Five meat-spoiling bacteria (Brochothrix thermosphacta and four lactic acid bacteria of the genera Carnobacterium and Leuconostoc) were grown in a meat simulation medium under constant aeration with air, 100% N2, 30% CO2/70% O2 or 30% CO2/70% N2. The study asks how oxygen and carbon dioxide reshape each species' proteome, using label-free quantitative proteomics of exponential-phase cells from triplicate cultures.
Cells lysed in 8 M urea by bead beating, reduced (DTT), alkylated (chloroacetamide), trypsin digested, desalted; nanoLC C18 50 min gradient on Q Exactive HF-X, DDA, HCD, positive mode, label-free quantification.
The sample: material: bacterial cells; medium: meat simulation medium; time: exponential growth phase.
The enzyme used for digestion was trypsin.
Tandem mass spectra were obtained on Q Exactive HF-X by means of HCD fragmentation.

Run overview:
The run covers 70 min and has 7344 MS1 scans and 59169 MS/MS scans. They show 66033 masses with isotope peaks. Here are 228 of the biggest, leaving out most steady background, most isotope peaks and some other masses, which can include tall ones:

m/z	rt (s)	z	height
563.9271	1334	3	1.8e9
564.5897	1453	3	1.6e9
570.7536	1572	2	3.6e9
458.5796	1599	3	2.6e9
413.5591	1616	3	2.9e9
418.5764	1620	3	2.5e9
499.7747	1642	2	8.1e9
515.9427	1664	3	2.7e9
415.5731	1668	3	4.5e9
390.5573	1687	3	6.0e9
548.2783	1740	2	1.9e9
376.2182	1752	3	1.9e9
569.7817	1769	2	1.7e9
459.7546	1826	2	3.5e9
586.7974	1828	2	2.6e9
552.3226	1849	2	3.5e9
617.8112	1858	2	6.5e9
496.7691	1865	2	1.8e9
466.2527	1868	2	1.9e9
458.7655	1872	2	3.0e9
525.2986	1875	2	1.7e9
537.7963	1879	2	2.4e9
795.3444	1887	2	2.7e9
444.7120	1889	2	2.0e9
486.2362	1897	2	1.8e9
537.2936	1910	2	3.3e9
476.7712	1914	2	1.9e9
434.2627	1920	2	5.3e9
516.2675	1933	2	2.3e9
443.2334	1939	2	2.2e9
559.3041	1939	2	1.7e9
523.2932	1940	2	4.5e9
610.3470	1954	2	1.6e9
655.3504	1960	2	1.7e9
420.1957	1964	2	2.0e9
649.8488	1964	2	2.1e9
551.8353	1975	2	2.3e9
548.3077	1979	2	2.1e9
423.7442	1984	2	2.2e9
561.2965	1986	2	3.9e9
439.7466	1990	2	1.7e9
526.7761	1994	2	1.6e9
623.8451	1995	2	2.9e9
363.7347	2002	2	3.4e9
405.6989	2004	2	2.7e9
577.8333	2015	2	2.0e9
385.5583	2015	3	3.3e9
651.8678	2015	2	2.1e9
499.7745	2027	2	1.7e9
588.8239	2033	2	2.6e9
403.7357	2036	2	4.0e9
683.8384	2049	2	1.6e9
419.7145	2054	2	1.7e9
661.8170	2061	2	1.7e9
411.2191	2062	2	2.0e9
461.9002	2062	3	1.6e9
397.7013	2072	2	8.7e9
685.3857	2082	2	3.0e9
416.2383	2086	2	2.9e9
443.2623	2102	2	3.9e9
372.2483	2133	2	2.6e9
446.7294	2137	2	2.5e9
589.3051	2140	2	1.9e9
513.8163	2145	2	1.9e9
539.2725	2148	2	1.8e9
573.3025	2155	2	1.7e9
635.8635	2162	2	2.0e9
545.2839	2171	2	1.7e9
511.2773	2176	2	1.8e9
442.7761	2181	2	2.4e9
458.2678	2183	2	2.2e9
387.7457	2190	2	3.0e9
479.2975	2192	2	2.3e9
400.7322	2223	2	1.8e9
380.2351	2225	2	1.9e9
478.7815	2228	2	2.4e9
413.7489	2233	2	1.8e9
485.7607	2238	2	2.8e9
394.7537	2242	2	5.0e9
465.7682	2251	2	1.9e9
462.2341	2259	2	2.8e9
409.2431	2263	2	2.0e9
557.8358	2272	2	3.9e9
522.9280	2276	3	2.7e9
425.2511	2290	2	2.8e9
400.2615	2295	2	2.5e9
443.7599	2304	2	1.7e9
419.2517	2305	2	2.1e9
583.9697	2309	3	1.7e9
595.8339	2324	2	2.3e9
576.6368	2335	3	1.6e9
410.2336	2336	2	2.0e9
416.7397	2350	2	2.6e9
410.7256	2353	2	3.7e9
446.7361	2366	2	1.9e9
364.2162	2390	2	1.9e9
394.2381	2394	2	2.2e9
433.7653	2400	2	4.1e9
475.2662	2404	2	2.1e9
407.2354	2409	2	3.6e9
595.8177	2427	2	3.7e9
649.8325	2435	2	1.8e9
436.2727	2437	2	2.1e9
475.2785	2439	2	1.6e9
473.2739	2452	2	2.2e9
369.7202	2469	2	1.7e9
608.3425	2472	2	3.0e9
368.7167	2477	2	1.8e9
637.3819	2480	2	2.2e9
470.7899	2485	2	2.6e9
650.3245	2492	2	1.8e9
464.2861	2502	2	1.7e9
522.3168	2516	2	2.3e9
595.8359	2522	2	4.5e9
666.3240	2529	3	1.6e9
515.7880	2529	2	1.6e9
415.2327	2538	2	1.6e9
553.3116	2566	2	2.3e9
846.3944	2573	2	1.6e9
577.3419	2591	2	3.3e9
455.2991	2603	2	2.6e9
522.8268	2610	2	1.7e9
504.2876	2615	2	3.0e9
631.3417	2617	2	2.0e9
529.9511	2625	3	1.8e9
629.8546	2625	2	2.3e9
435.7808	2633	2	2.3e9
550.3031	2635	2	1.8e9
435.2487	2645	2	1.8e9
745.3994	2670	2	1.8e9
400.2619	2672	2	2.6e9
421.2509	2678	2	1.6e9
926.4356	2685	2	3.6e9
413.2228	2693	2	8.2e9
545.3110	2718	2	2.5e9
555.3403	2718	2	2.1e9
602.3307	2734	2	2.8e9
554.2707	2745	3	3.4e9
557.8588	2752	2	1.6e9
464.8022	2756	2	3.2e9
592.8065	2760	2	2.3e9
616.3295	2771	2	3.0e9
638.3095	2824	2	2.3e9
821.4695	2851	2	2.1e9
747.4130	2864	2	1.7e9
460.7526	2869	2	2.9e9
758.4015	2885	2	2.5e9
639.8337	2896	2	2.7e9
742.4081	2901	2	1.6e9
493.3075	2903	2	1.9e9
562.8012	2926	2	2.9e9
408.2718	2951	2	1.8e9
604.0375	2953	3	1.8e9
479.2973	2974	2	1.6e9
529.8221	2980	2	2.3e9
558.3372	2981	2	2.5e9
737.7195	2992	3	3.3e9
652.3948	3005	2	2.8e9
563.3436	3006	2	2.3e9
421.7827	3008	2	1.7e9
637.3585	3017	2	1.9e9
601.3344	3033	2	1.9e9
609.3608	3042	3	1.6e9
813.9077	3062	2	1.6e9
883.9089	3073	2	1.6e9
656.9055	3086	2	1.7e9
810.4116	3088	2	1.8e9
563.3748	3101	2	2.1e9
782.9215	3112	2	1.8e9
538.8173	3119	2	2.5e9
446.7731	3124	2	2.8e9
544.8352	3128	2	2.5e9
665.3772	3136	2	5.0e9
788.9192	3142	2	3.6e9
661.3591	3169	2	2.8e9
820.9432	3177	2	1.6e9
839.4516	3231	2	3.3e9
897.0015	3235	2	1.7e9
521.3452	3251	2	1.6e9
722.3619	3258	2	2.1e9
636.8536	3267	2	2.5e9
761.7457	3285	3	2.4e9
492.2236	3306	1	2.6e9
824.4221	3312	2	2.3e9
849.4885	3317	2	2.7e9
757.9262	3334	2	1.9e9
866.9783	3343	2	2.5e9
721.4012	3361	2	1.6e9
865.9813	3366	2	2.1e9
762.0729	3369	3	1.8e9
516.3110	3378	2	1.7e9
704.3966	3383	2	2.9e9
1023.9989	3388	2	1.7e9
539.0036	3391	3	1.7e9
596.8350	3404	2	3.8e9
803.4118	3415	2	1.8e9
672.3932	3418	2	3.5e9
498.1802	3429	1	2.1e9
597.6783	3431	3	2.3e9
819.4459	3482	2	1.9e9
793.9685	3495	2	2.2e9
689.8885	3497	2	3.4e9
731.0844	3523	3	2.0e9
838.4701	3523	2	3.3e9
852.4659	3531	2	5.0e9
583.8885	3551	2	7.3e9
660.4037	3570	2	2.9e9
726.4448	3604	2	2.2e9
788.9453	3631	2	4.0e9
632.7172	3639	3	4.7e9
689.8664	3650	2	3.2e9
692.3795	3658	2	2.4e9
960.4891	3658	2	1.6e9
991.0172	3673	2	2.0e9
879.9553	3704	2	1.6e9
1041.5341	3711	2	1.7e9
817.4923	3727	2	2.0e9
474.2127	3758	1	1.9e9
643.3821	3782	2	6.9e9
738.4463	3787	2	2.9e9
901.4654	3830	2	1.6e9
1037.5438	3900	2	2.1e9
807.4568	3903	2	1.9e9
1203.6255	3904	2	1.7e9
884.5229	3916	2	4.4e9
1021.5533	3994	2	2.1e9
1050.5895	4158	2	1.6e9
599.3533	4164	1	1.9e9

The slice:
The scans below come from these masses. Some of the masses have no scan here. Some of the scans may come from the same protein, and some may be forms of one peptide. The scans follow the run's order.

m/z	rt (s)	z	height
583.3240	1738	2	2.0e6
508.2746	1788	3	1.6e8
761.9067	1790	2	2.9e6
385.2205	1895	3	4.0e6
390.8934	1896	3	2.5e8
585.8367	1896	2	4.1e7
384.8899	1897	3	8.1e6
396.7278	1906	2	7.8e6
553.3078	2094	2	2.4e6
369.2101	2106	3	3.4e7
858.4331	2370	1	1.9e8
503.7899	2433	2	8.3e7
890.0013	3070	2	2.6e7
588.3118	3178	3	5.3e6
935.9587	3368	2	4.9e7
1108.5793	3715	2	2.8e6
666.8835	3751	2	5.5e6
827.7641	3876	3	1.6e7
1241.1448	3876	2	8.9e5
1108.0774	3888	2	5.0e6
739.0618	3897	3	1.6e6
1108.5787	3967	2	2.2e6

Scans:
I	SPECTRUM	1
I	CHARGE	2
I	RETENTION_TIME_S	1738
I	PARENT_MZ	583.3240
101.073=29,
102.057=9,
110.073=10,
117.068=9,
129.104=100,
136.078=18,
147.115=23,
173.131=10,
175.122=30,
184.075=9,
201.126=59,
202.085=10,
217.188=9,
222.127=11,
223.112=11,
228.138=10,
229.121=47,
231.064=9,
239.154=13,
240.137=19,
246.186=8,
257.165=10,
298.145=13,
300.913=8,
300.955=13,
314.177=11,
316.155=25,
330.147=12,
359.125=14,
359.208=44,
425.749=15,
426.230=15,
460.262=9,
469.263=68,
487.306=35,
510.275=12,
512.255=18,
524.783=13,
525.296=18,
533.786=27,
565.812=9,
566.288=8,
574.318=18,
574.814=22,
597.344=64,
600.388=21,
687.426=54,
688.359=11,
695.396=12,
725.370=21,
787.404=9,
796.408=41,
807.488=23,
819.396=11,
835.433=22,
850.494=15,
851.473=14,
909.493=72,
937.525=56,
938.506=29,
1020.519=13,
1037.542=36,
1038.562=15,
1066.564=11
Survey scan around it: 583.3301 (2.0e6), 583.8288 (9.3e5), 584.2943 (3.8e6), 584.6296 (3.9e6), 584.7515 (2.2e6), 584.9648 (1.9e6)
Top hit: VESYSIKPSR
Reliability: 99%
Annotated peaks:
- 175.12: y1
- 359.21: y3
- 487.31: y4
- 600.39: y5
- 687.43: y6
- 850.49: y7
- 425.75: y7++
- 937.53: y8
- 469.26: y8++
- 1066.56: y9
- 533.79: y9++
- 229.12: b2
- 316.16: b3
- 460.26: y8-H2O++
- 524.78: y9-H2O++
- 298.15: b3-H2O
- 201.13: a2
- 574.32: p-H2O++
- 574.81: p-NH3++
- 102.06: imm(E)
- 136.08: imm(Y)

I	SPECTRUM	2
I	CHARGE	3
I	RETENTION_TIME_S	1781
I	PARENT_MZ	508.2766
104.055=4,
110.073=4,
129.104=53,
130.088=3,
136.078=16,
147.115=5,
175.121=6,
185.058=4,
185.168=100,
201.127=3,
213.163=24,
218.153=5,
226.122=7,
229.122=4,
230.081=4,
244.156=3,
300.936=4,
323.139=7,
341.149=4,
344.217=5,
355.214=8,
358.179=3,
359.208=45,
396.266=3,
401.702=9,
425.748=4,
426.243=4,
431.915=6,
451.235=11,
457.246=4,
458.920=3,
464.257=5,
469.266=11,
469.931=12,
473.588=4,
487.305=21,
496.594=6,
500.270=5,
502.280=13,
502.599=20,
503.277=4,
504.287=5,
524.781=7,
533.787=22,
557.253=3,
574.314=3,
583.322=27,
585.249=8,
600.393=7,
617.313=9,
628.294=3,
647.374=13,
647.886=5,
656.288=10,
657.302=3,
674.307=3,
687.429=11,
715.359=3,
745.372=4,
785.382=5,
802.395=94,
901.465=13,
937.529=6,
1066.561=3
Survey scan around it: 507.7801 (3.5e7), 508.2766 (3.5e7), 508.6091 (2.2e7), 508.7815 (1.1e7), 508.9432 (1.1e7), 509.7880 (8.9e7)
Against scan 1, the neutral mass is about 357.17 Da heavier. The peaks in common include scan 1's y4, y5, y6, y7++, y8, y8++, y9 and y9++.
Top hit: DNKVESYSIKPSR
Reliability: 99%
Annotated peaks:
- 175.12: y1
- 359.21: y3
- 487.31: y4
- 244.16: y4++
- 600.39: y5
- 687.43: y6
- 344.22: y6++
- 425.75: y7++
- 937.53: y8
- 469.27: y8++
- 1066.56: y9
- 533.79: y9++
- 583.32: y10++
- 647.37: y11++
- 431.92: y11+++
- 469.93: y12+++
- 230.08: b2
- 358.18: b3
- 457.25: b4
- 524.78: y9-H2O++
- 574.31: y10-H2O++
- 341.15: b3-NH3
- 502.60: p-NH3+++
- 136.08: imm(Y)
Probably mixed in: LVGQDFHAK (2+, m/z 507.78): y1 147.12, b2 213.16, y2 218.15, y3 355.21, y5 617.31, y6 745.37, y7 802.40, y8 901.47

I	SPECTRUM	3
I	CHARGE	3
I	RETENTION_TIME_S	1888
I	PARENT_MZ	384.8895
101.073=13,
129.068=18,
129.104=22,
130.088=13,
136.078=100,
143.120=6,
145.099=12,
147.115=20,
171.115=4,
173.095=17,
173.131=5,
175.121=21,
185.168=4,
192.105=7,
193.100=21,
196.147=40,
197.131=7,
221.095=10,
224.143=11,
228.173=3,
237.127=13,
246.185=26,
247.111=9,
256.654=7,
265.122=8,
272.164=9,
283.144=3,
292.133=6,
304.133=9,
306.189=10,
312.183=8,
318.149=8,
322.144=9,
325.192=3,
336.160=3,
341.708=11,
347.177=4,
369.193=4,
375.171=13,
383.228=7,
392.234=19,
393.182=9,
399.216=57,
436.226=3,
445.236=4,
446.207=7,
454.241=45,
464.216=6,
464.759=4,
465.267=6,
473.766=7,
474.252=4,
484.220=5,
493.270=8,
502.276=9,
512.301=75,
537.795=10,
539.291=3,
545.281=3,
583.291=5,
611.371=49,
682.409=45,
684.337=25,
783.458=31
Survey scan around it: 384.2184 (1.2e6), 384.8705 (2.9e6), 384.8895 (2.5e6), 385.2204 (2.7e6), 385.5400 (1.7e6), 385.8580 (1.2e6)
Top hit: QITVD(-18.01)RPDVK
Reliability: 20%
Alternatives: QIT(-18.01)VDRPDVK, 15%; something else, 65%
Annotated peaks (best match):
- 147.12: y1
- 246.19: y2
- 539.29: b5
- 454.24: b8++
- 130.09: y1-NH3
- 224.14: b2-H2O
- 325.19: b3-H2O
- 445.24: b8-H2O++
- 101.07: a1

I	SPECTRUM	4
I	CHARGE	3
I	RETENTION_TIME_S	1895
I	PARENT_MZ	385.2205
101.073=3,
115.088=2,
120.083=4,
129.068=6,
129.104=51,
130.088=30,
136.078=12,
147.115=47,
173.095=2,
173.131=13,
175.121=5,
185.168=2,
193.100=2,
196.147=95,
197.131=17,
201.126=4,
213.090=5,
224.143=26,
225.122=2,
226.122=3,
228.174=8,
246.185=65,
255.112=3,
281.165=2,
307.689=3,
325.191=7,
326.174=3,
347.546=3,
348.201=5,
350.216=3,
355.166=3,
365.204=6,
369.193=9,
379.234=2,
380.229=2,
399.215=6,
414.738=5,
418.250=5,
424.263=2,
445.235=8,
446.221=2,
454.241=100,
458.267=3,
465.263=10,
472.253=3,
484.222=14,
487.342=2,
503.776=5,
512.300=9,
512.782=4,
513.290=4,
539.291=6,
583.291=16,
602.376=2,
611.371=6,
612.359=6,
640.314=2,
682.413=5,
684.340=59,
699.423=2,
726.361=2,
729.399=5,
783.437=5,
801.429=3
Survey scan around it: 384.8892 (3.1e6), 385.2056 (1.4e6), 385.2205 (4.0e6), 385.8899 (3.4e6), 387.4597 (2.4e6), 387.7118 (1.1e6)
Top hit: (-17.03)-QITVDRPDVK
Reliability: 90%
Annotated peaks:
- 147.12: y1
- 246.19: y2
- 458.27: y4
- 307.69: y5++
- 729.40: y6
- 365.20: y6++
- 414.74: y7++
- 465.26: y8++
- 326.17: b3
- 129.10: y1-H2O
- 130.09: y1-NH3
- 228.17: y2-H2O
- 513.29: y9-NH3++
- 446.22: b8-NH3++
- 197.13: a2
- 369.19: int DRP
- 484.22: int DRPD
- 101.07: imm(Q)

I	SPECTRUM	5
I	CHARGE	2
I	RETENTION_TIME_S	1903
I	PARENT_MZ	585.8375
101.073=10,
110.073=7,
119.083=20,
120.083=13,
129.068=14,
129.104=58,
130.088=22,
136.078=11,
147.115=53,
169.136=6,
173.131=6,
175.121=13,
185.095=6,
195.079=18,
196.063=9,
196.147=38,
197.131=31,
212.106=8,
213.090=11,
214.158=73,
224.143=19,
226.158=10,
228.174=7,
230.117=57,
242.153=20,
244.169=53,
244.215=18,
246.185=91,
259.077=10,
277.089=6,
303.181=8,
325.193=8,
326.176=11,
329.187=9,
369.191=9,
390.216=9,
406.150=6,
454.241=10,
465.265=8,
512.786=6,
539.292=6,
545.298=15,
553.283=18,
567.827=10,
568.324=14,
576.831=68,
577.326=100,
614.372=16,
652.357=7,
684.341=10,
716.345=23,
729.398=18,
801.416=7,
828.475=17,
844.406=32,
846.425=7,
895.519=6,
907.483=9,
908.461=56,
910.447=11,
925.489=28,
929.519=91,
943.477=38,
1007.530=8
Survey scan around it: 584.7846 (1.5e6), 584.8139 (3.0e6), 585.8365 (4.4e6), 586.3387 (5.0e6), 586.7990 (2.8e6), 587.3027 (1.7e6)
Compared with scan 4, the neutral mass is about 17.02 Da heavier. Recurring here: scan 4's y1, y2, y6 and y8++.
Top hit: QITVDRPDVK
Reliability: 99%
Annotated peaks:
- 147.12: y1
- 246.19: y2
- 614.37: y5
- 729.40: y6
- 828.48: y7
- 929.52: y8
- 465.27: y8++
- 242.15: b2
- 925.49: b8
- 512.79: b9++
- 129.10: y1-H2O
- 130.09: y1-NH3
- 228.17: y2-H2O
- 224.14: b2-H2O
- 325.19: b3-H2O
- 326.18: b3-NH3
- 539.29: b5-H2O
- 907.48: b8-H2O
- 908.46: b8-NH3
- 454.24: b8-H2O++
- 1007.53: b9-NH3
- 101.07: a1
- 214.16: a2
- 576.83: p-H2O++
- 577.33: p-NH3++
- 185.10: int PD-CO
- 213.09: int PD
- 369.19: int DRP
Probably mixed in: TQVQYYGTGR (2+, m/z 586.80): y1 175.12, b2 230.12, b3 329.19, y4 390.22, y5 553.28, y6 716.35, y7 844.41, y8 943.48

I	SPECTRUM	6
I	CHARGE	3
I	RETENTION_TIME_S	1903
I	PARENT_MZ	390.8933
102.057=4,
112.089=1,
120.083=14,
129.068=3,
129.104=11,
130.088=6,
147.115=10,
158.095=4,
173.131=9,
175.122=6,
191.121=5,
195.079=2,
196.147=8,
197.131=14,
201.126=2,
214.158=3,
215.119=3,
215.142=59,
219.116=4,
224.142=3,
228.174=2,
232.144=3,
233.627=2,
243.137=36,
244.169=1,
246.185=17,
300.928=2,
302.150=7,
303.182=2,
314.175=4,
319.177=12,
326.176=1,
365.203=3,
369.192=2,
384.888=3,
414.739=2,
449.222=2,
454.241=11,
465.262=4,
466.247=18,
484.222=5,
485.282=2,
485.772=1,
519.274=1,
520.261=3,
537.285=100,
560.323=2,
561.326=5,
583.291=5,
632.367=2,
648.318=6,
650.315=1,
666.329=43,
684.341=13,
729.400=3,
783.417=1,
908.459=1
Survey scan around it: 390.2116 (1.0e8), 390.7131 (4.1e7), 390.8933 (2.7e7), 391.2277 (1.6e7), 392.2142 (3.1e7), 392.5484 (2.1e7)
The same neutral mass as scan 5, at another charge and at about the same time. The peaks in common include scan 5's y1, y2, y6 and y8++.
Top hit: QITVDRPDVK
Reliability: 90%
Annotated peaks:
- 147.12: y1
- 246.19: y2
- 729.40: y6
- 365.20: y6++
- 414.74: y7++
- 465.26: y8++
- 129.10: y1-H2O
- 130.09: y1-NH3
- 228.17: y2-H2O
- 224.14: b2-H2O
- 326.18: b3-NH3
- 908.46: b8-NH3
- 454.24: b8-H2O++
- 214.16: a2
- 384.89: p-H2O+++
- 112.09: imm(R-NH3)
Probably mixed in: IEAFSGR (2+, m/z 390.21): y1 175.12, y2 232.14, b2 243.14, b3 314.18, y3 319.18, y4 466.25, y5 537.29, y6 666.33

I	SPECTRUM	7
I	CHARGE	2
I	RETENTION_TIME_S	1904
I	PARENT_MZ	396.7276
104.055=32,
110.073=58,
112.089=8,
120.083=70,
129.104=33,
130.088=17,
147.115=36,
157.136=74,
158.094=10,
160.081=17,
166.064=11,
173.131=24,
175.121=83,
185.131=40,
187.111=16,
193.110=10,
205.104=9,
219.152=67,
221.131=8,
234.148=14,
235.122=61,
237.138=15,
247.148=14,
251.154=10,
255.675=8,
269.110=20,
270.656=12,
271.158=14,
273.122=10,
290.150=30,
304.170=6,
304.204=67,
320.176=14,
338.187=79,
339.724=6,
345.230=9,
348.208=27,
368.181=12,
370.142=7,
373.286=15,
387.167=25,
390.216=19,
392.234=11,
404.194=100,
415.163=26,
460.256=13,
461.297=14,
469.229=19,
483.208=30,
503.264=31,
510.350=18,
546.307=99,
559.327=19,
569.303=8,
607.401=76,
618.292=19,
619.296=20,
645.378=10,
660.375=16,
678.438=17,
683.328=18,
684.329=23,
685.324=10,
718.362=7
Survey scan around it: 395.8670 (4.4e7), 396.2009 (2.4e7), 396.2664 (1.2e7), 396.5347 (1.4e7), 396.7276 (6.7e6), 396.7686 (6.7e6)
Top hit: FVGVGASR
Reliability: 99%
Annotated peaks:
- 175.12: y1
- 390.22: y4
- 546.31: y6
- 645.38: y7
- 247.15: b2
- 304.17: b3
- 158.09: y1-NH3
- 219.15: a2
- 112.09: imm(R-NH3)
- 120.08: imm(F)

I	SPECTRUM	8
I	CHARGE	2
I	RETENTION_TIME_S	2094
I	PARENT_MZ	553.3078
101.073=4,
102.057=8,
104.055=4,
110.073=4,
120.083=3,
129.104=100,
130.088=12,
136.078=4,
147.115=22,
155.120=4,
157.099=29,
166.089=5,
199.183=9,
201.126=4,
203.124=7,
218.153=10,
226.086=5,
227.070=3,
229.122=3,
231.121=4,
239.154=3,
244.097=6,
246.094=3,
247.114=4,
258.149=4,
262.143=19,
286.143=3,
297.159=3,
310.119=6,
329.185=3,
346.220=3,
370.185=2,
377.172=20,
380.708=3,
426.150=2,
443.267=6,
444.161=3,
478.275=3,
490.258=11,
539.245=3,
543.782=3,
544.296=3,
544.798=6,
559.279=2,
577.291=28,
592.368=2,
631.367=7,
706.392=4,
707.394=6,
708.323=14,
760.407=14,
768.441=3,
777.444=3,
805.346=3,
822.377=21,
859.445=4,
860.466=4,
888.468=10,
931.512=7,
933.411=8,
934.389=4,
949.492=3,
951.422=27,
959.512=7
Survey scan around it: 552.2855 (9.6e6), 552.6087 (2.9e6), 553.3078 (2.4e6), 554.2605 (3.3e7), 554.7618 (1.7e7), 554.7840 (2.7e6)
Top hit: VRDLFEQAK
Reliability: 90%
Annotated peaks:
- 147.12: y1
- 218.15: y2
- 346.22: y3
- 631.37: b5
- 760.41: b6
- 380.71: b6++
- 888.47: b7
- 959.51: b8
- 129.10: y1-H2O
- 130.09: y1-NH3
- 201.13: y2-NH3
- 329.19: y3-NH3
- 239.15: b2-NH3
- 931.51: a8
- 544.80: p-NH3++
- 101.07: imm(Q)
- 102.06: imm(E)
- 120.08: imm(F)

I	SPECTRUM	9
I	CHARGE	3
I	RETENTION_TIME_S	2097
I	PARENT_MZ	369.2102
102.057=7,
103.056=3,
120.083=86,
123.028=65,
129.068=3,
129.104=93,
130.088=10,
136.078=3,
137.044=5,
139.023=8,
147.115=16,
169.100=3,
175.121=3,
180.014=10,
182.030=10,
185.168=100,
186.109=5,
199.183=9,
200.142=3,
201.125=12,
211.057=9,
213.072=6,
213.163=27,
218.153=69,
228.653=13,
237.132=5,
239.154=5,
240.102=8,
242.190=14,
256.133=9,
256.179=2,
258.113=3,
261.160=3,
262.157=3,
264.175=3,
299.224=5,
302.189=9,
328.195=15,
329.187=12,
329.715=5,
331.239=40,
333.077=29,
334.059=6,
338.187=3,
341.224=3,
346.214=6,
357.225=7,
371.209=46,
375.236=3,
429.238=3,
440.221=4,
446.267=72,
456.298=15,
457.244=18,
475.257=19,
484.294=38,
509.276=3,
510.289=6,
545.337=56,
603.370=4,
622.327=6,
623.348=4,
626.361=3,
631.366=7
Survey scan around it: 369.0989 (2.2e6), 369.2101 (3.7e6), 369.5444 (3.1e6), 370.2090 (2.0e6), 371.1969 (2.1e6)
Same neutral mass as scan 8, at another charge and at about the same time. Shared peaks include that scan's b5, y1, y2 and y3.
Top hit: VRDLFEQAK
Reliability: 99%
Annotated peaks:
- 147.12: y1
- 218.15: y2
- 346.21: y3
- 475.26: y4
- 622.33: y5
- 256.18: b2
- 371.21: b3
- 186.11: b3++
- 484.29: b4
- 631.37: b5
- 129.10: y1-H2O
- 130.09: y1-NH3
- 200.14: y2-H2O
- 201.13: y2-NH3
- 329.19: y3-NH3
- 457.24: y4-H2O
- 239.15: b2-NH3
- 456.30: a4
- 603.37: a5
- 102.06: imm(E)
- 120.08: imm(F)

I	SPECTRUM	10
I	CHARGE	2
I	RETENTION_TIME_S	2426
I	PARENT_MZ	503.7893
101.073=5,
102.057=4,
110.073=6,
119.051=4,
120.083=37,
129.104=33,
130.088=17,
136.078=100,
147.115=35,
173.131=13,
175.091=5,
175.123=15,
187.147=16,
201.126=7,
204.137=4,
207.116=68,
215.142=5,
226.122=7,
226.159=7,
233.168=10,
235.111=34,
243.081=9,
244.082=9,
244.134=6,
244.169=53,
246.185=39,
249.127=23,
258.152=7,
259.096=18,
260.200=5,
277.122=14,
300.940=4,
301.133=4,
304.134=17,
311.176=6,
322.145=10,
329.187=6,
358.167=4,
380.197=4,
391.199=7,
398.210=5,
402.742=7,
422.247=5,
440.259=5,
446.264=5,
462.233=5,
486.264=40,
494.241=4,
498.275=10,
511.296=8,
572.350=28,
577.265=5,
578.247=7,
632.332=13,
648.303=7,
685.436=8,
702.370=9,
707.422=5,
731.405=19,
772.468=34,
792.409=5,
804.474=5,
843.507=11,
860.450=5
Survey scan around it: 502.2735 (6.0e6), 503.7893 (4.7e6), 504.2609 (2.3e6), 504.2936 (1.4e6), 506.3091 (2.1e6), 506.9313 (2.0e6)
Top hit: YASLGASIPK
Reliability: 99%
Annotated peaks:
- 147.12: y1
- 244.17: y2
- 572.35: y6
- 685.44: y7
- 772.47: y8
- 843.51: y9
- 235.11: b2
- 322.15: b3
- 129.10: y1-H2O
- 130.09: y1-NH3
- 226.16: y2-H2O
- 304.13: b3-H2O
- 207.12: a2
- 173.13: int SL-CO
- 201.13: int SL
- 329.19: int ASLG
- 136.08: imm(Y)
Probably mixed in: HYYNIGIAADTDR (3+, m/z 503.58): y1 175.12, b2 301.13, y3 391.20, y5 577.27, b4 578.25, y6 648.30

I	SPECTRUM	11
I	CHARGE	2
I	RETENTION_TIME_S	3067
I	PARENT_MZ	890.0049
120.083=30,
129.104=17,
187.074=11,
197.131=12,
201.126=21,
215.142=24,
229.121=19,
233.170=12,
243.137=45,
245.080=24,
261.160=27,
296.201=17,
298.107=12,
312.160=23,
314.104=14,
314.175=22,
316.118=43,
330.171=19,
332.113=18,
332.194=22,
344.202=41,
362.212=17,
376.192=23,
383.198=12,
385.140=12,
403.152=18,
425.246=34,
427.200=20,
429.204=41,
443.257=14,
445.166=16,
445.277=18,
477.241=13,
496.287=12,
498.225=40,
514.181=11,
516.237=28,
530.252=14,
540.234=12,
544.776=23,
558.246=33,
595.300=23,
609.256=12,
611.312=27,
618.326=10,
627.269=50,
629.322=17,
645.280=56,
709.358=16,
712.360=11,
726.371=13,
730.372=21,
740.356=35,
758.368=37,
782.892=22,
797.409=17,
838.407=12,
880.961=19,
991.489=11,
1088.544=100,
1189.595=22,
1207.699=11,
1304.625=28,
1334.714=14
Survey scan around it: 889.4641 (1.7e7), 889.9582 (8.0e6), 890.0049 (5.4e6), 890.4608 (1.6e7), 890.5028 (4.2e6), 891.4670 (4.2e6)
Top hit: DILTEHEVQLGVIANK
Reliability: 70%
Alternatives: DITLEHEVQLGVIANK, 20%
Annotated peaks (best match):
- 261.16: y2
- 332.19: y3
- 445.28: y4
- 1207.70: y11
- 229.12: b2
- 443.26: b4
- 709.36: b6
- 838.41: b7
- 618.33: b11++
- 1334.71: b12
- 129.10: y1-H2O
- 425.25: b4-H2O
- 201.13: a2

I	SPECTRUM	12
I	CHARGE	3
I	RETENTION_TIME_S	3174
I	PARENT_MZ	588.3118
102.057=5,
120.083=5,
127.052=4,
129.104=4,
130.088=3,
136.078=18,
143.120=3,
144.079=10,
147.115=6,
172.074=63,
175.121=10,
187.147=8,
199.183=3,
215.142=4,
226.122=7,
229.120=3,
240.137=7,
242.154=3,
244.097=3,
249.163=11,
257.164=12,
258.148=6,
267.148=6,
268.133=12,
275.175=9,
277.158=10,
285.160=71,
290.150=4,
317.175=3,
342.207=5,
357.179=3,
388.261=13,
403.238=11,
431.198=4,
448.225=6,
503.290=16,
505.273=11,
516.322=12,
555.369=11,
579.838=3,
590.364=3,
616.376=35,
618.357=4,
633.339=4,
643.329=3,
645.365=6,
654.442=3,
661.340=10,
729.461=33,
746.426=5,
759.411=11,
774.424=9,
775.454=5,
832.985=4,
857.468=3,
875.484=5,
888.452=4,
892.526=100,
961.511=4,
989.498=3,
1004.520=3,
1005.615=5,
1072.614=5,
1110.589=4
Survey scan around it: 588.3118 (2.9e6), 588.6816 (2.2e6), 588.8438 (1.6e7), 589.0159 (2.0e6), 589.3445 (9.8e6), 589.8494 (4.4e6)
Top hit: EDRFLLTENELLDR
Reliability: 90%
Annotated peaks:
- 175.12: y1
- 290.15: y2
- 403.24: y3
- 516.32: y4
- 645.37: y5
- 759.41: y6
- 888.45: y7
- 989.50: y8
- 661.34: b5
- 774.42: b6
- 1004.52: b8
- 643.33: b5-H2O
- 857.47: b7-H2O
- 102.06: a1
- 746.43: a6
- 120.08: imm(F)
Probably mixed in: NGIYIIDLQK (2+, m/z 588.84): y1 147.12, b2 172.07, y2 275.18, b3 285.16, y3 388.26, b4 448.23, y4 503.29, y5 616.38, y6 729.46, y7 892.53, y8 1005.62

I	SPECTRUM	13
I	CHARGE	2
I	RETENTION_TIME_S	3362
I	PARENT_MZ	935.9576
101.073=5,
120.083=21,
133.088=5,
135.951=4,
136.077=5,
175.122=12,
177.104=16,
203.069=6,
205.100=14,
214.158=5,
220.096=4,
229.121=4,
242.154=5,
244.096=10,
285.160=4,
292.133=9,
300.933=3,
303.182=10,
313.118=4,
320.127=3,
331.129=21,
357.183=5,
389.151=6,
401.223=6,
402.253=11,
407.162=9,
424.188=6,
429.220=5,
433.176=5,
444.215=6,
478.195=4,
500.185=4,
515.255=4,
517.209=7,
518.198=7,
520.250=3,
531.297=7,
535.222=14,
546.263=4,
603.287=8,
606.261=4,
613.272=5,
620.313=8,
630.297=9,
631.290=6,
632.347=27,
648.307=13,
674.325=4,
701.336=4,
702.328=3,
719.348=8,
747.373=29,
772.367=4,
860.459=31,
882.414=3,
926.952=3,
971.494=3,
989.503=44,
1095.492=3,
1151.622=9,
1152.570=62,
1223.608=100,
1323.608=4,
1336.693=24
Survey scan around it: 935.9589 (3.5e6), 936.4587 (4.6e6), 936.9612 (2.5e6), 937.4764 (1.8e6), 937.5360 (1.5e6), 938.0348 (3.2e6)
Top hit: GFSDQIAYEIDTEVQR
Reliability: 99%
Annotated peaks:
- 175.12: y1
- 303.18: y2
- 402.25: y3
- 531.30: y4
- 632.35: y5
- 747.37: y6
- 860.46: y7
- 989.50: y8
- 1152.57: y9
- 1223.61: y10
- 1336.69: y11
- 205.10: b2
- 292.13: b3
- 407.16: b4
- 535.22: b5
- 648.31: b6
- 719.35: b7
- 882.41: b8
- 971.49: y8-H2O
- 389.15: b4-H2O
- 517.21: b5-H2O
- 518.20: b5-NH3
- 630.30: b6-H2O
- 701.34: b7-H2O
- 177.10: a2
- 620.31: a6
- 926.95: p-H2O++
- 203.07: int SD
- 214.16: int QI-CO
- 229.12: int ID
- 242.15: int QI
- 244.10: int DQ
- 313.12: int SDQ-H2O
- 331.13: int SDQ
- 357.18: int DQI
- 444.22: int SDQI
- 101.07: imm(Q)
- 120.08: imm(F)
- 136.08: imm(Y)

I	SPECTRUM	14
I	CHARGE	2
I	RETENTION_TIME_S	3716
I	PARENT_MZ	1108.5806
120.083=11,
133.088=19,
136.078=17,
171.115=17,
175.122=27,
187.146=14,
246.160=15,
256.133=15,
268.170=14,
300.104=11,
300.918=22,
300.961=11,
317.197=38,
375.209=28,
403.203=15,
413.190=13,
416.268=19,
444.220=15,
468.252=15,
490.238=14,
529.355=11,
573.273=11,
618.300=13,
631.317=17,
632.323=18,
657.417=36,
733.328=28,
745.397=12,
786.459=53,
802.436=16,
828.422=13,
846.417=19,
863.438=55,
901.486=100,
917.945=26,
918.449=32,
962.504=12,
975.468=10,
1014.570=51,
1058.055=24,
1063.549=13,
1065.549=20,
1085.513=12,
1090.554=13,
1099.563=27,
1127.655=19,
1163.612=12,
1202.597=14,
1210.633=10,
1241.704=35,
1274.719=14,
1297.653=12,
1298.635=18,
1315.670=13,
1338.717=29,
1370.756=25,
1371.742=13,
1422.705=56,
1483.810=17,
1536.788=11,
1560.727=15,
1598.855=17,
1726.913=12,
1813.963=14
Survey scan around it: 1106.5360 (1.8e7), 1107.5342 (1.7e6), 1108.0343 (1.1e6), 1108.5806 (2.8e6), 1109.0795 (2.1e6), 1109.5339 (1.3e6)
Top hit: TPGFSGADLENLLN(+0.98)EGALVAAR
Reliability: 99%
Annotated peaks:
- 175.12: y1
- 246.16: y2
- 317.20: y3
- 416.27: y4
- 529.36: y5
- 657.42: y7
- 786.46: y8
- 901.49: y9
- 1014.57: y10
- 1127.66: y11
- 1241.70: y12
- 1370.76: y13
- 1483.81: y14
- 1598.86: y15
- 1726.91: y17
- 1813.96: y18
- 1058.06: y21++
- 256.13: b3
- 403.20: b4
- 490.24: b5
- 618.30: b7
- 733.33: b8
- 846.42: b9
- 975.47: b10
- 1202.60: b12
- 1315.67: b13
- 1297.65: b13-H2O
- 1298.64: b13-NH3
- 171.12: a2
- 375.21: a4
- 1099.56: p-H2O++
- 120.08: imm(F)

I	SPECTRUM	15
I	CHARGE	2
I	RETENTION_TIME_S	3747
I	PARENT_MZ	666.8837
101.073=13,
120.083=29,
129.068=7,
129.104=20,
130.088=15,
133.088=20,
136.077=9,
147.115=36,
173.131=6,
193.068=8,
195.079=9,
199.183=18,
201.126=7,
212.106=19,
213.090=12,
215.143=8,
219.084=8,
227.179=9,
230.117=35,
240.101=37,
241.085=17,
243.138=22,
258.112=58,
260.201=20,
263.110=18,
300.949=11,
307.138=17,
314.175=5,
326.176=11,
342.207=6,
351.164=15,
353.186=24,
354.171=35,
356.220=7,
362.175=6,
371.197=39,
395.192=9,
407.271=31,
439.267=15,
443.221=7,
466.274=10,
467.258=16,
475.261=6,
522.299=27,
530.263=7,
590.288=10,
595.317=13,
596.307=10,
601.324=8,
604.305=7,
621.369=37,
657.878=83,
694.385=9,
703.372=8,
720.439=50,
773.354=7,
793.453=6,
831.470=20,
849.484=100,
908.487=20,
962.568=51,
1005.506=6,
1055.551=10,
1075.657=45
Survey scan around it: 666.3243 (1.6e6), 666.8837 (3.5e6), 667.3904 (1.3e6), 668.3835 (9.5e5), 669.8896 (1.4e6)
Top hit: QELIEVVDFLK
Reliability: 99%
Annotated peaks:
- 147.12: y1
- 260.20: y2
- 407.27: y3
- 522.30: y4
- 621.37: y5
- 720.44: y6
- 849.48: y7
- 962.57: y8
- 1075.66: y9
- 258.11: b2
- 371.20: b3
- 129.10: y1-H2O
- 130.09: y1-NH3
- 831.47: y7-H2O
- 240.10: b2-H2O
- 241.09: b2-NH3
- 353.19: b3-H2O
- 354.17: b3-NH3
- 466.27: b4-H2O
- 467.26: b4-NH3
- 595.32: b5-H2O
- 596.31: b5-NH3
- 694.39: b6-H2O
- 793.45: b7-H2O
- 908.49: b8-H2O
- 1055.55: b9-H2O
- 101.07: a1
- 230.12: a2
- 657.88: p-H2O++
- 199.18: int LI-CO
- 215.14: int EL-CO
- 227.18: int LI
- 243.14: int EL
- 314.18: int VVD
- 342.21: int IEV
- 356.22: int ELI
- 362.18: int VDF
- 443.22: int EVVD
- 475.26: int VDFL
- 120.08: imm(F)

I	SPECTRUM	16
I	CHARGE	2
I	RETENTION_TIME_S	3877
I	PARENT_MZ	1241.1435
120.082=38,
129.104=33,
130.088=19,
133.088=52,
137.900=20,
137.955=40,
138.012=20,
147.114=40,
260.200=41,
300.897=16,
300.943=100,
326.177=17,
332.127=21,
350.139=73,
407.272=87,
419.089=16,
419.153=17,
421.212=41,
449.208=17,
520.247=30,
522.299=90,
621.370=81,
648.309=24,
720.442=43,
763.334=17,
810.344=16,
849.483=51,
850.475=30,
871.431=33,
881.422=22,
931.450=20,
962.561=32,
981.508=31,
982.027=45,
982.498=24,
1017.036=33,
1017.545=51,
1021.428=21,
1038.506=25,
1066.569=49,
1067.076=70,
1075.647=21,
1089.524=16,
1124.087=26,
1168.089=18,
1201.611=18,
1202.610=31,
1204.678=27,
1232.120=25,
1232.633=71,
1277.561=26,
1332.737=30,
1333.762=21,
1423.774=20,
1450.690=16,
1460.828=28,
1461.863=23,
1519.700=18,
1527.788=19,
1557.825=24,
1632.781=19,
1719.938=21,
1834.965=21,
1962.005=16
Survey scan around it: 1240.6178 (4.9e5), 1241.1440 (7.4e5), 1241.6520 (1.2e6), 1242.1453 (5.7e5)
Compared with scan 15, the neutral mass is about 1148.52 Da heavier. The peaks in common include that scan's y2, y3, y4, y5, y6, y7, y8 and y9. Shifted by that mass: that scan's b3 to 1519.70 (b14 here).
Top hit: FSDVAGADEEKQELIEVVDFLK
Reliability: 99%
Annotated peaks:
- 147.11: y1
- 260.20: y2
- 407.27: y3
- 522.30: y4
- 621.37: y5
- 720.44: y6
- 849.48: y7
- 962.56: y8
- 1075.65: y9
- 1204.68: y10
- 1332.74: y11
- 1460.83: y12
- 1962.01: y17
- 981.51: y17++
- 1017.04: y18++
- 1066.57: y19++
- 1124.09: y20++
- 350.14: b3
- 449.21: b4
- 520.25: b5
- 648.31: b7
- 763.33: b8
- 1021.43: b10
- 1277.56: b12
- 1519.70: b14
- 1632.78: b15
- 881.42: b16++
- 1168.09: b21++
- 129.10: y1-H2O
- 130.09: y1-NH3
- 332.13: b3-H2O
- 421.21: a4
- 1232.12: p-H2O++
- 1232.63: p-NH3++
- 120.08: imm(F)
- 1017.55: y18++ 13C
- 1067.08: y19++ 13C

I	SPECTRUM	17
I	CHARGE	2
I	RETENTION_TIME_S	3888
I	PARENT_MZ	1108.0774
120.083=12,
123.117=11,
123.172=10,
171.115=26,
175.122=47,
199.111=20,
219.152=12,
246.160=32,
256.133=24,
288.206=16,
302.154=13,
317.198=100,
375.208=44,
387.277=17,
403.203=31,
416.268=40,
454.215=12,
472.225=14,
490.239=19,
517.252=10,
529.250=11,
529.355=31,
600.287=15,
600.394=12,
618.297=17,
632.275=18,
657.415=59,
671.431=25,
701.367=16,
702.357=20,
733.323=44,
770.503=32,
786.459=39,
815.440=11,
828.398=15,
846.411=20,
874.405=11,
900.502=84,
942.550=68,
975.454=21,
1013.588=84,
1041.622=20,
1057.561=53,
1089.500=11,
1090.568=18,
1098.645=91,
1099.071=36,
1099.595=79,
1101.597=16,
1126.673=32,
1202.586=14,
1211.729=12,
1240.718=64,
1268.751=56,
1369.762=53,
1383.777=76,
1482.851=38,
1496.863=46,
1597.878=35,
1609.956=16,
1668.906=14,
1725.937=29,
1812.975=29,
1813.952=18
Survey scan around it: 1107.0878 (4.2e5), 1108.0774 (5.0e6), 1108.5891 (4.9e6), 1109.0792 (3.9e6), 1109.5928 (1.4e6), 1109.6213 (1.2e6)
Compared with scan 14, this peptide measures about 1.01 Da lighter. Recurring here: scan 14's b12, y1, y2, y3, y4, y5, y7 and y8. Moved by the same mass: that scan's y11 to 1126.67, y12 to 1240.72, y13 to 1369.76, y15 to 1597.88, y17 to 1725.94.
Top hit: TPGFSGADLENLLNEGALVAAR
Reliability: 90%
Annotated peaks:
- 175.12: y1
- 246.16: y2
- 317.20: y3
- 416.27: y4
- 529.36: y5
- 600.39: y6
- 657.42: y7
- 786.46: y8
- 900.50: y9
- 1013.59: y10
- 1126.67: y11
- 1240.72: y12
- 1369.76: y13
- 1482.85: y14
- 1597.88: y15
- 1668.91: y16
- 1725.94: y17
- 1812.98: y18
- 1057.56: y21++
- 199.11: b2
- 256.13: b3
- 403.20: b4
- 490.24: b5
- 618.30: b7
- 733.32: b8
- 846.41: b9
- 975.45: b10
- 1089.50: b11
- 1202.59: b12
- 472.23: b5-H2O
- 529.25: b6-H2O
- 600.29: b7-H2O
- 828.40: b9-H2O
- 171.12: a2
- 375.21: a4
- 302.15: int PGF
- 517.25: int PGFSGA
- 120.08: imm(F)

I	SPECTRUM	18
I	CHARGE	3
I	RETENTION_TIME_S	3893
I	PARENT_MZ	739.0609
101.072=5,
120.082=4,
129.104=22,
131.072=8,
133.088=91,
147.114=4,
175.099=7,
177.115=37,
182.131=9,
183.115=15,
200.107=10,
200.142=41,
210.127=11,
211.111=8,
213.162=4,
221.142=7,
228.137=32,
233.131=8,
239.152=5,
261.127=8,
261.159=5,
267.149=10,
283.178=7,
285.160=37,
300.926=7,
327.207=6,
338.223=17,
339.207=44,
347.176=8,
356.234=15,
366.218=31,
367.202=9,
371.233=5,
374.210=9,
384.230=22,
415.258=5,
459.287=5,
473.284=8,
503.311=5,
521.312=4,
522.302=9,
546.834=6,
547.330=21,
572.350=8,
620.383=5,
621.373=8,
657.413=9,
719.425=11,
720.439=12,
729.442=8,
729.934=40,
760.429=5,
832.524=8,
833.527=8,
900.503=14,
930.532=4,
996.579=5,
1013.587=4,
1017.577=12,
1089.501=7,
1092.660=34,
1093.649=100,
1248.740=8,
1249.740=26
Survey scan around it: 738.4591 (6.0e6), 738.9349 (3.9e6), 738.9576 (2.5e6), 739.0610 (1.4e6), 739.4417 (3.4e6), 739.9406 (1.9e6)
Same neutral mass as scan 17, in a different charge state and at about the same time. Recurring here: that scan's b11, y7, y9 and y10.
Top hit: TPGFSGADLENLLNEGALVAAR
Reliability: 60%
Alternatives: something else, 40%
Annotated peaks:
- 657.41: y7
- 900.50: y9
- 1013.59: y10
- 1089.50: b11
- 228.14: a3
- 120.08: imm(F)

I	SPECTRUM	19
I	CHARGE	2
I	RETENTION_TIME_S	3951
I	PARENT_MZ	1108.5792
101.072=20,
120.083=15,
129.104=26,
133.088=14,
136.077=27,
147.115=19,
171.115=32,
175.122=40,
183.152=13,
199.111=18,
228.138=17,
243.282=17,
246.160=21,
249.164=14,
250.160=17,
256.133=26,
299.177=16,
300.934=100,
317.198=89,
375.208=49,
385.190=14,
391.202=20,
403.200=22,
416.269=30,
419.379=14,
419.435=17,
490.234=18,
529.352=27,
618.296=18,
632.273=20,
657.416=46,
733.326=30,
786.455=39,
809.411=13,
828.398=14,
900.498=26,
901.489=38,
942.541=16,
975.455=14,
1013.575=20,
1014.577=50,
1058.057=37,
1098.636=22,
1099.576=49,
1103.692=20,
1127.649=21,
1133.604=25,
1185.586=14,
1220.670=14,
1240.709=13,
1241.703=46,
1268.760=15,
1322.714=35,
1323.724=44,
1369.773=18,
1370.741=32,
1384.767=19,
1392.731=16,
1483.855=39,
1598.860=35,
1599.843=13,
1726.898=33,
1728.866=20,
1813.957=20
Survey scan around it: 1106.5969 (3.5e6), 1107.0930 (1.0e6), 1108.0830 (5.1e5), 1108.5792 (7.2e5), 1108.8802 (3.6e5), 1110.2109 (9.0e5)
The same precursor as scan 14, but 4 min later. The peaks in common include that scan's y9, y10, y11, y12, y13, y15, y18 and y21++.
Top hit: TPGFSGADLENLLN(+0.98)EGALVAAR
Reliability: 99%
Annotated peaks:
- 175.12: y1
- 246.16: y2
- 317.20: y3
- 416.27: y4
- 529.35: y5
- 657.42: y7
- 786.46: y8
- 901.49: y9
- 1014.58: y10
- 1127.65: y11
- 1241.70: y12
- 1370.74: y13
- 1598.86: y15
- 1813.96: y18
- 1058.06: y21++
- 199.11: b2
- 256.13: b3
- 403.20: b4
- 490.23: b5
- 618.30: b7
- 733.33: b8
- 975.46: b10
- 385.19: b4-H2O
- 828.40: b9-H2O
- 171.12: a2
- 228.14: a3
- 375.21: a4
- 1099.58: p-H2O++
- 120.08: imm(F)

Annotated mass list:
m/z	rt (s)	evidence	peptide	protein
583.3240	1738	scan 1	VESYSIKPSR	ftsH
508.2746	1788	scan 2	DNKVESYSIKPSR	ftsH
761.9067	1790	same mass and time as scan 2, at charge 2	DNKVESYSIKPSR	ftsH
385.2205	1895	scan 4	(-17.03)-QITVDRPDVK	ftsH
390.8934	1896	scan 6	QITVDRPDVK	ftsH
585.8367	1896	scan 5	QITVDRPDVK	ftsH
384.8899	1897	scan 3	QITVD(-18.01)RPDVK (only a guess)	ftsH, if the peptide is right
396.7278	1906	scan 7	FVGVGASR	ftsH
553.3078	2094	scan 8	VRDLFEQAK	ftsH
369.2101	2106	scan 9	VRDLFEQAK	ftsH
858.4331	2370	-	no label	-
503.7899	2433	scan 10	YASLGASIPK	ftsH
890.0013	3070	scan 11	DILTEHEVQLGVIANK (uncertain)	ftsH, if the peptide is right
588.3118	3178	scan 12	EDRFLLTENELLDR	ftsH
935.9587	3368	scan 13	GFSDQIAYEIDTEVQR	ftsH
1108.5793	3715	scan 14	TPGFSGADLENLLN(+0.98)EGALVAAR	ftsH
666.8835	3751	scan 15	QELIEVVDFLK	ftsH
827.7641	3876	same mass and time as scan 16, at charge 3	FSDVAGADEEKQELIEVVDFLK	ftsH
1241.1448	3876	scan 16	FSDVAGADEEKQELIEVVDFLK	ftsH
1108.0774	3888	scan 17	TPGFSGADLENLLNEGALVAAR	ftsH
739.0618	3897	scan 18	TPGFSGADLENLLNEGALVAAR (uncertain)	ftsH, if the peptide is right
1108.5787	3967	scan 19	TPGFSGADLENLLN(+0.98)EGALVAAR	ftsH

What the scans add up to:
- Scans 1, 2, 4, 5, 6, 7, 8, 9, 10, 12, 13, 14, 15, 16, 17 and 19: 11 peptides of ATP-dependent zinc metalloprotease FtsH (ftsH, A0A1D2KGM4). These scans cover residues 46-58, 171-192, 197-206, 245-261, 336-345, 373-394, 472-485 and 554-569 of its 676 residues. Scans 3, 11 and 18 may belong here too.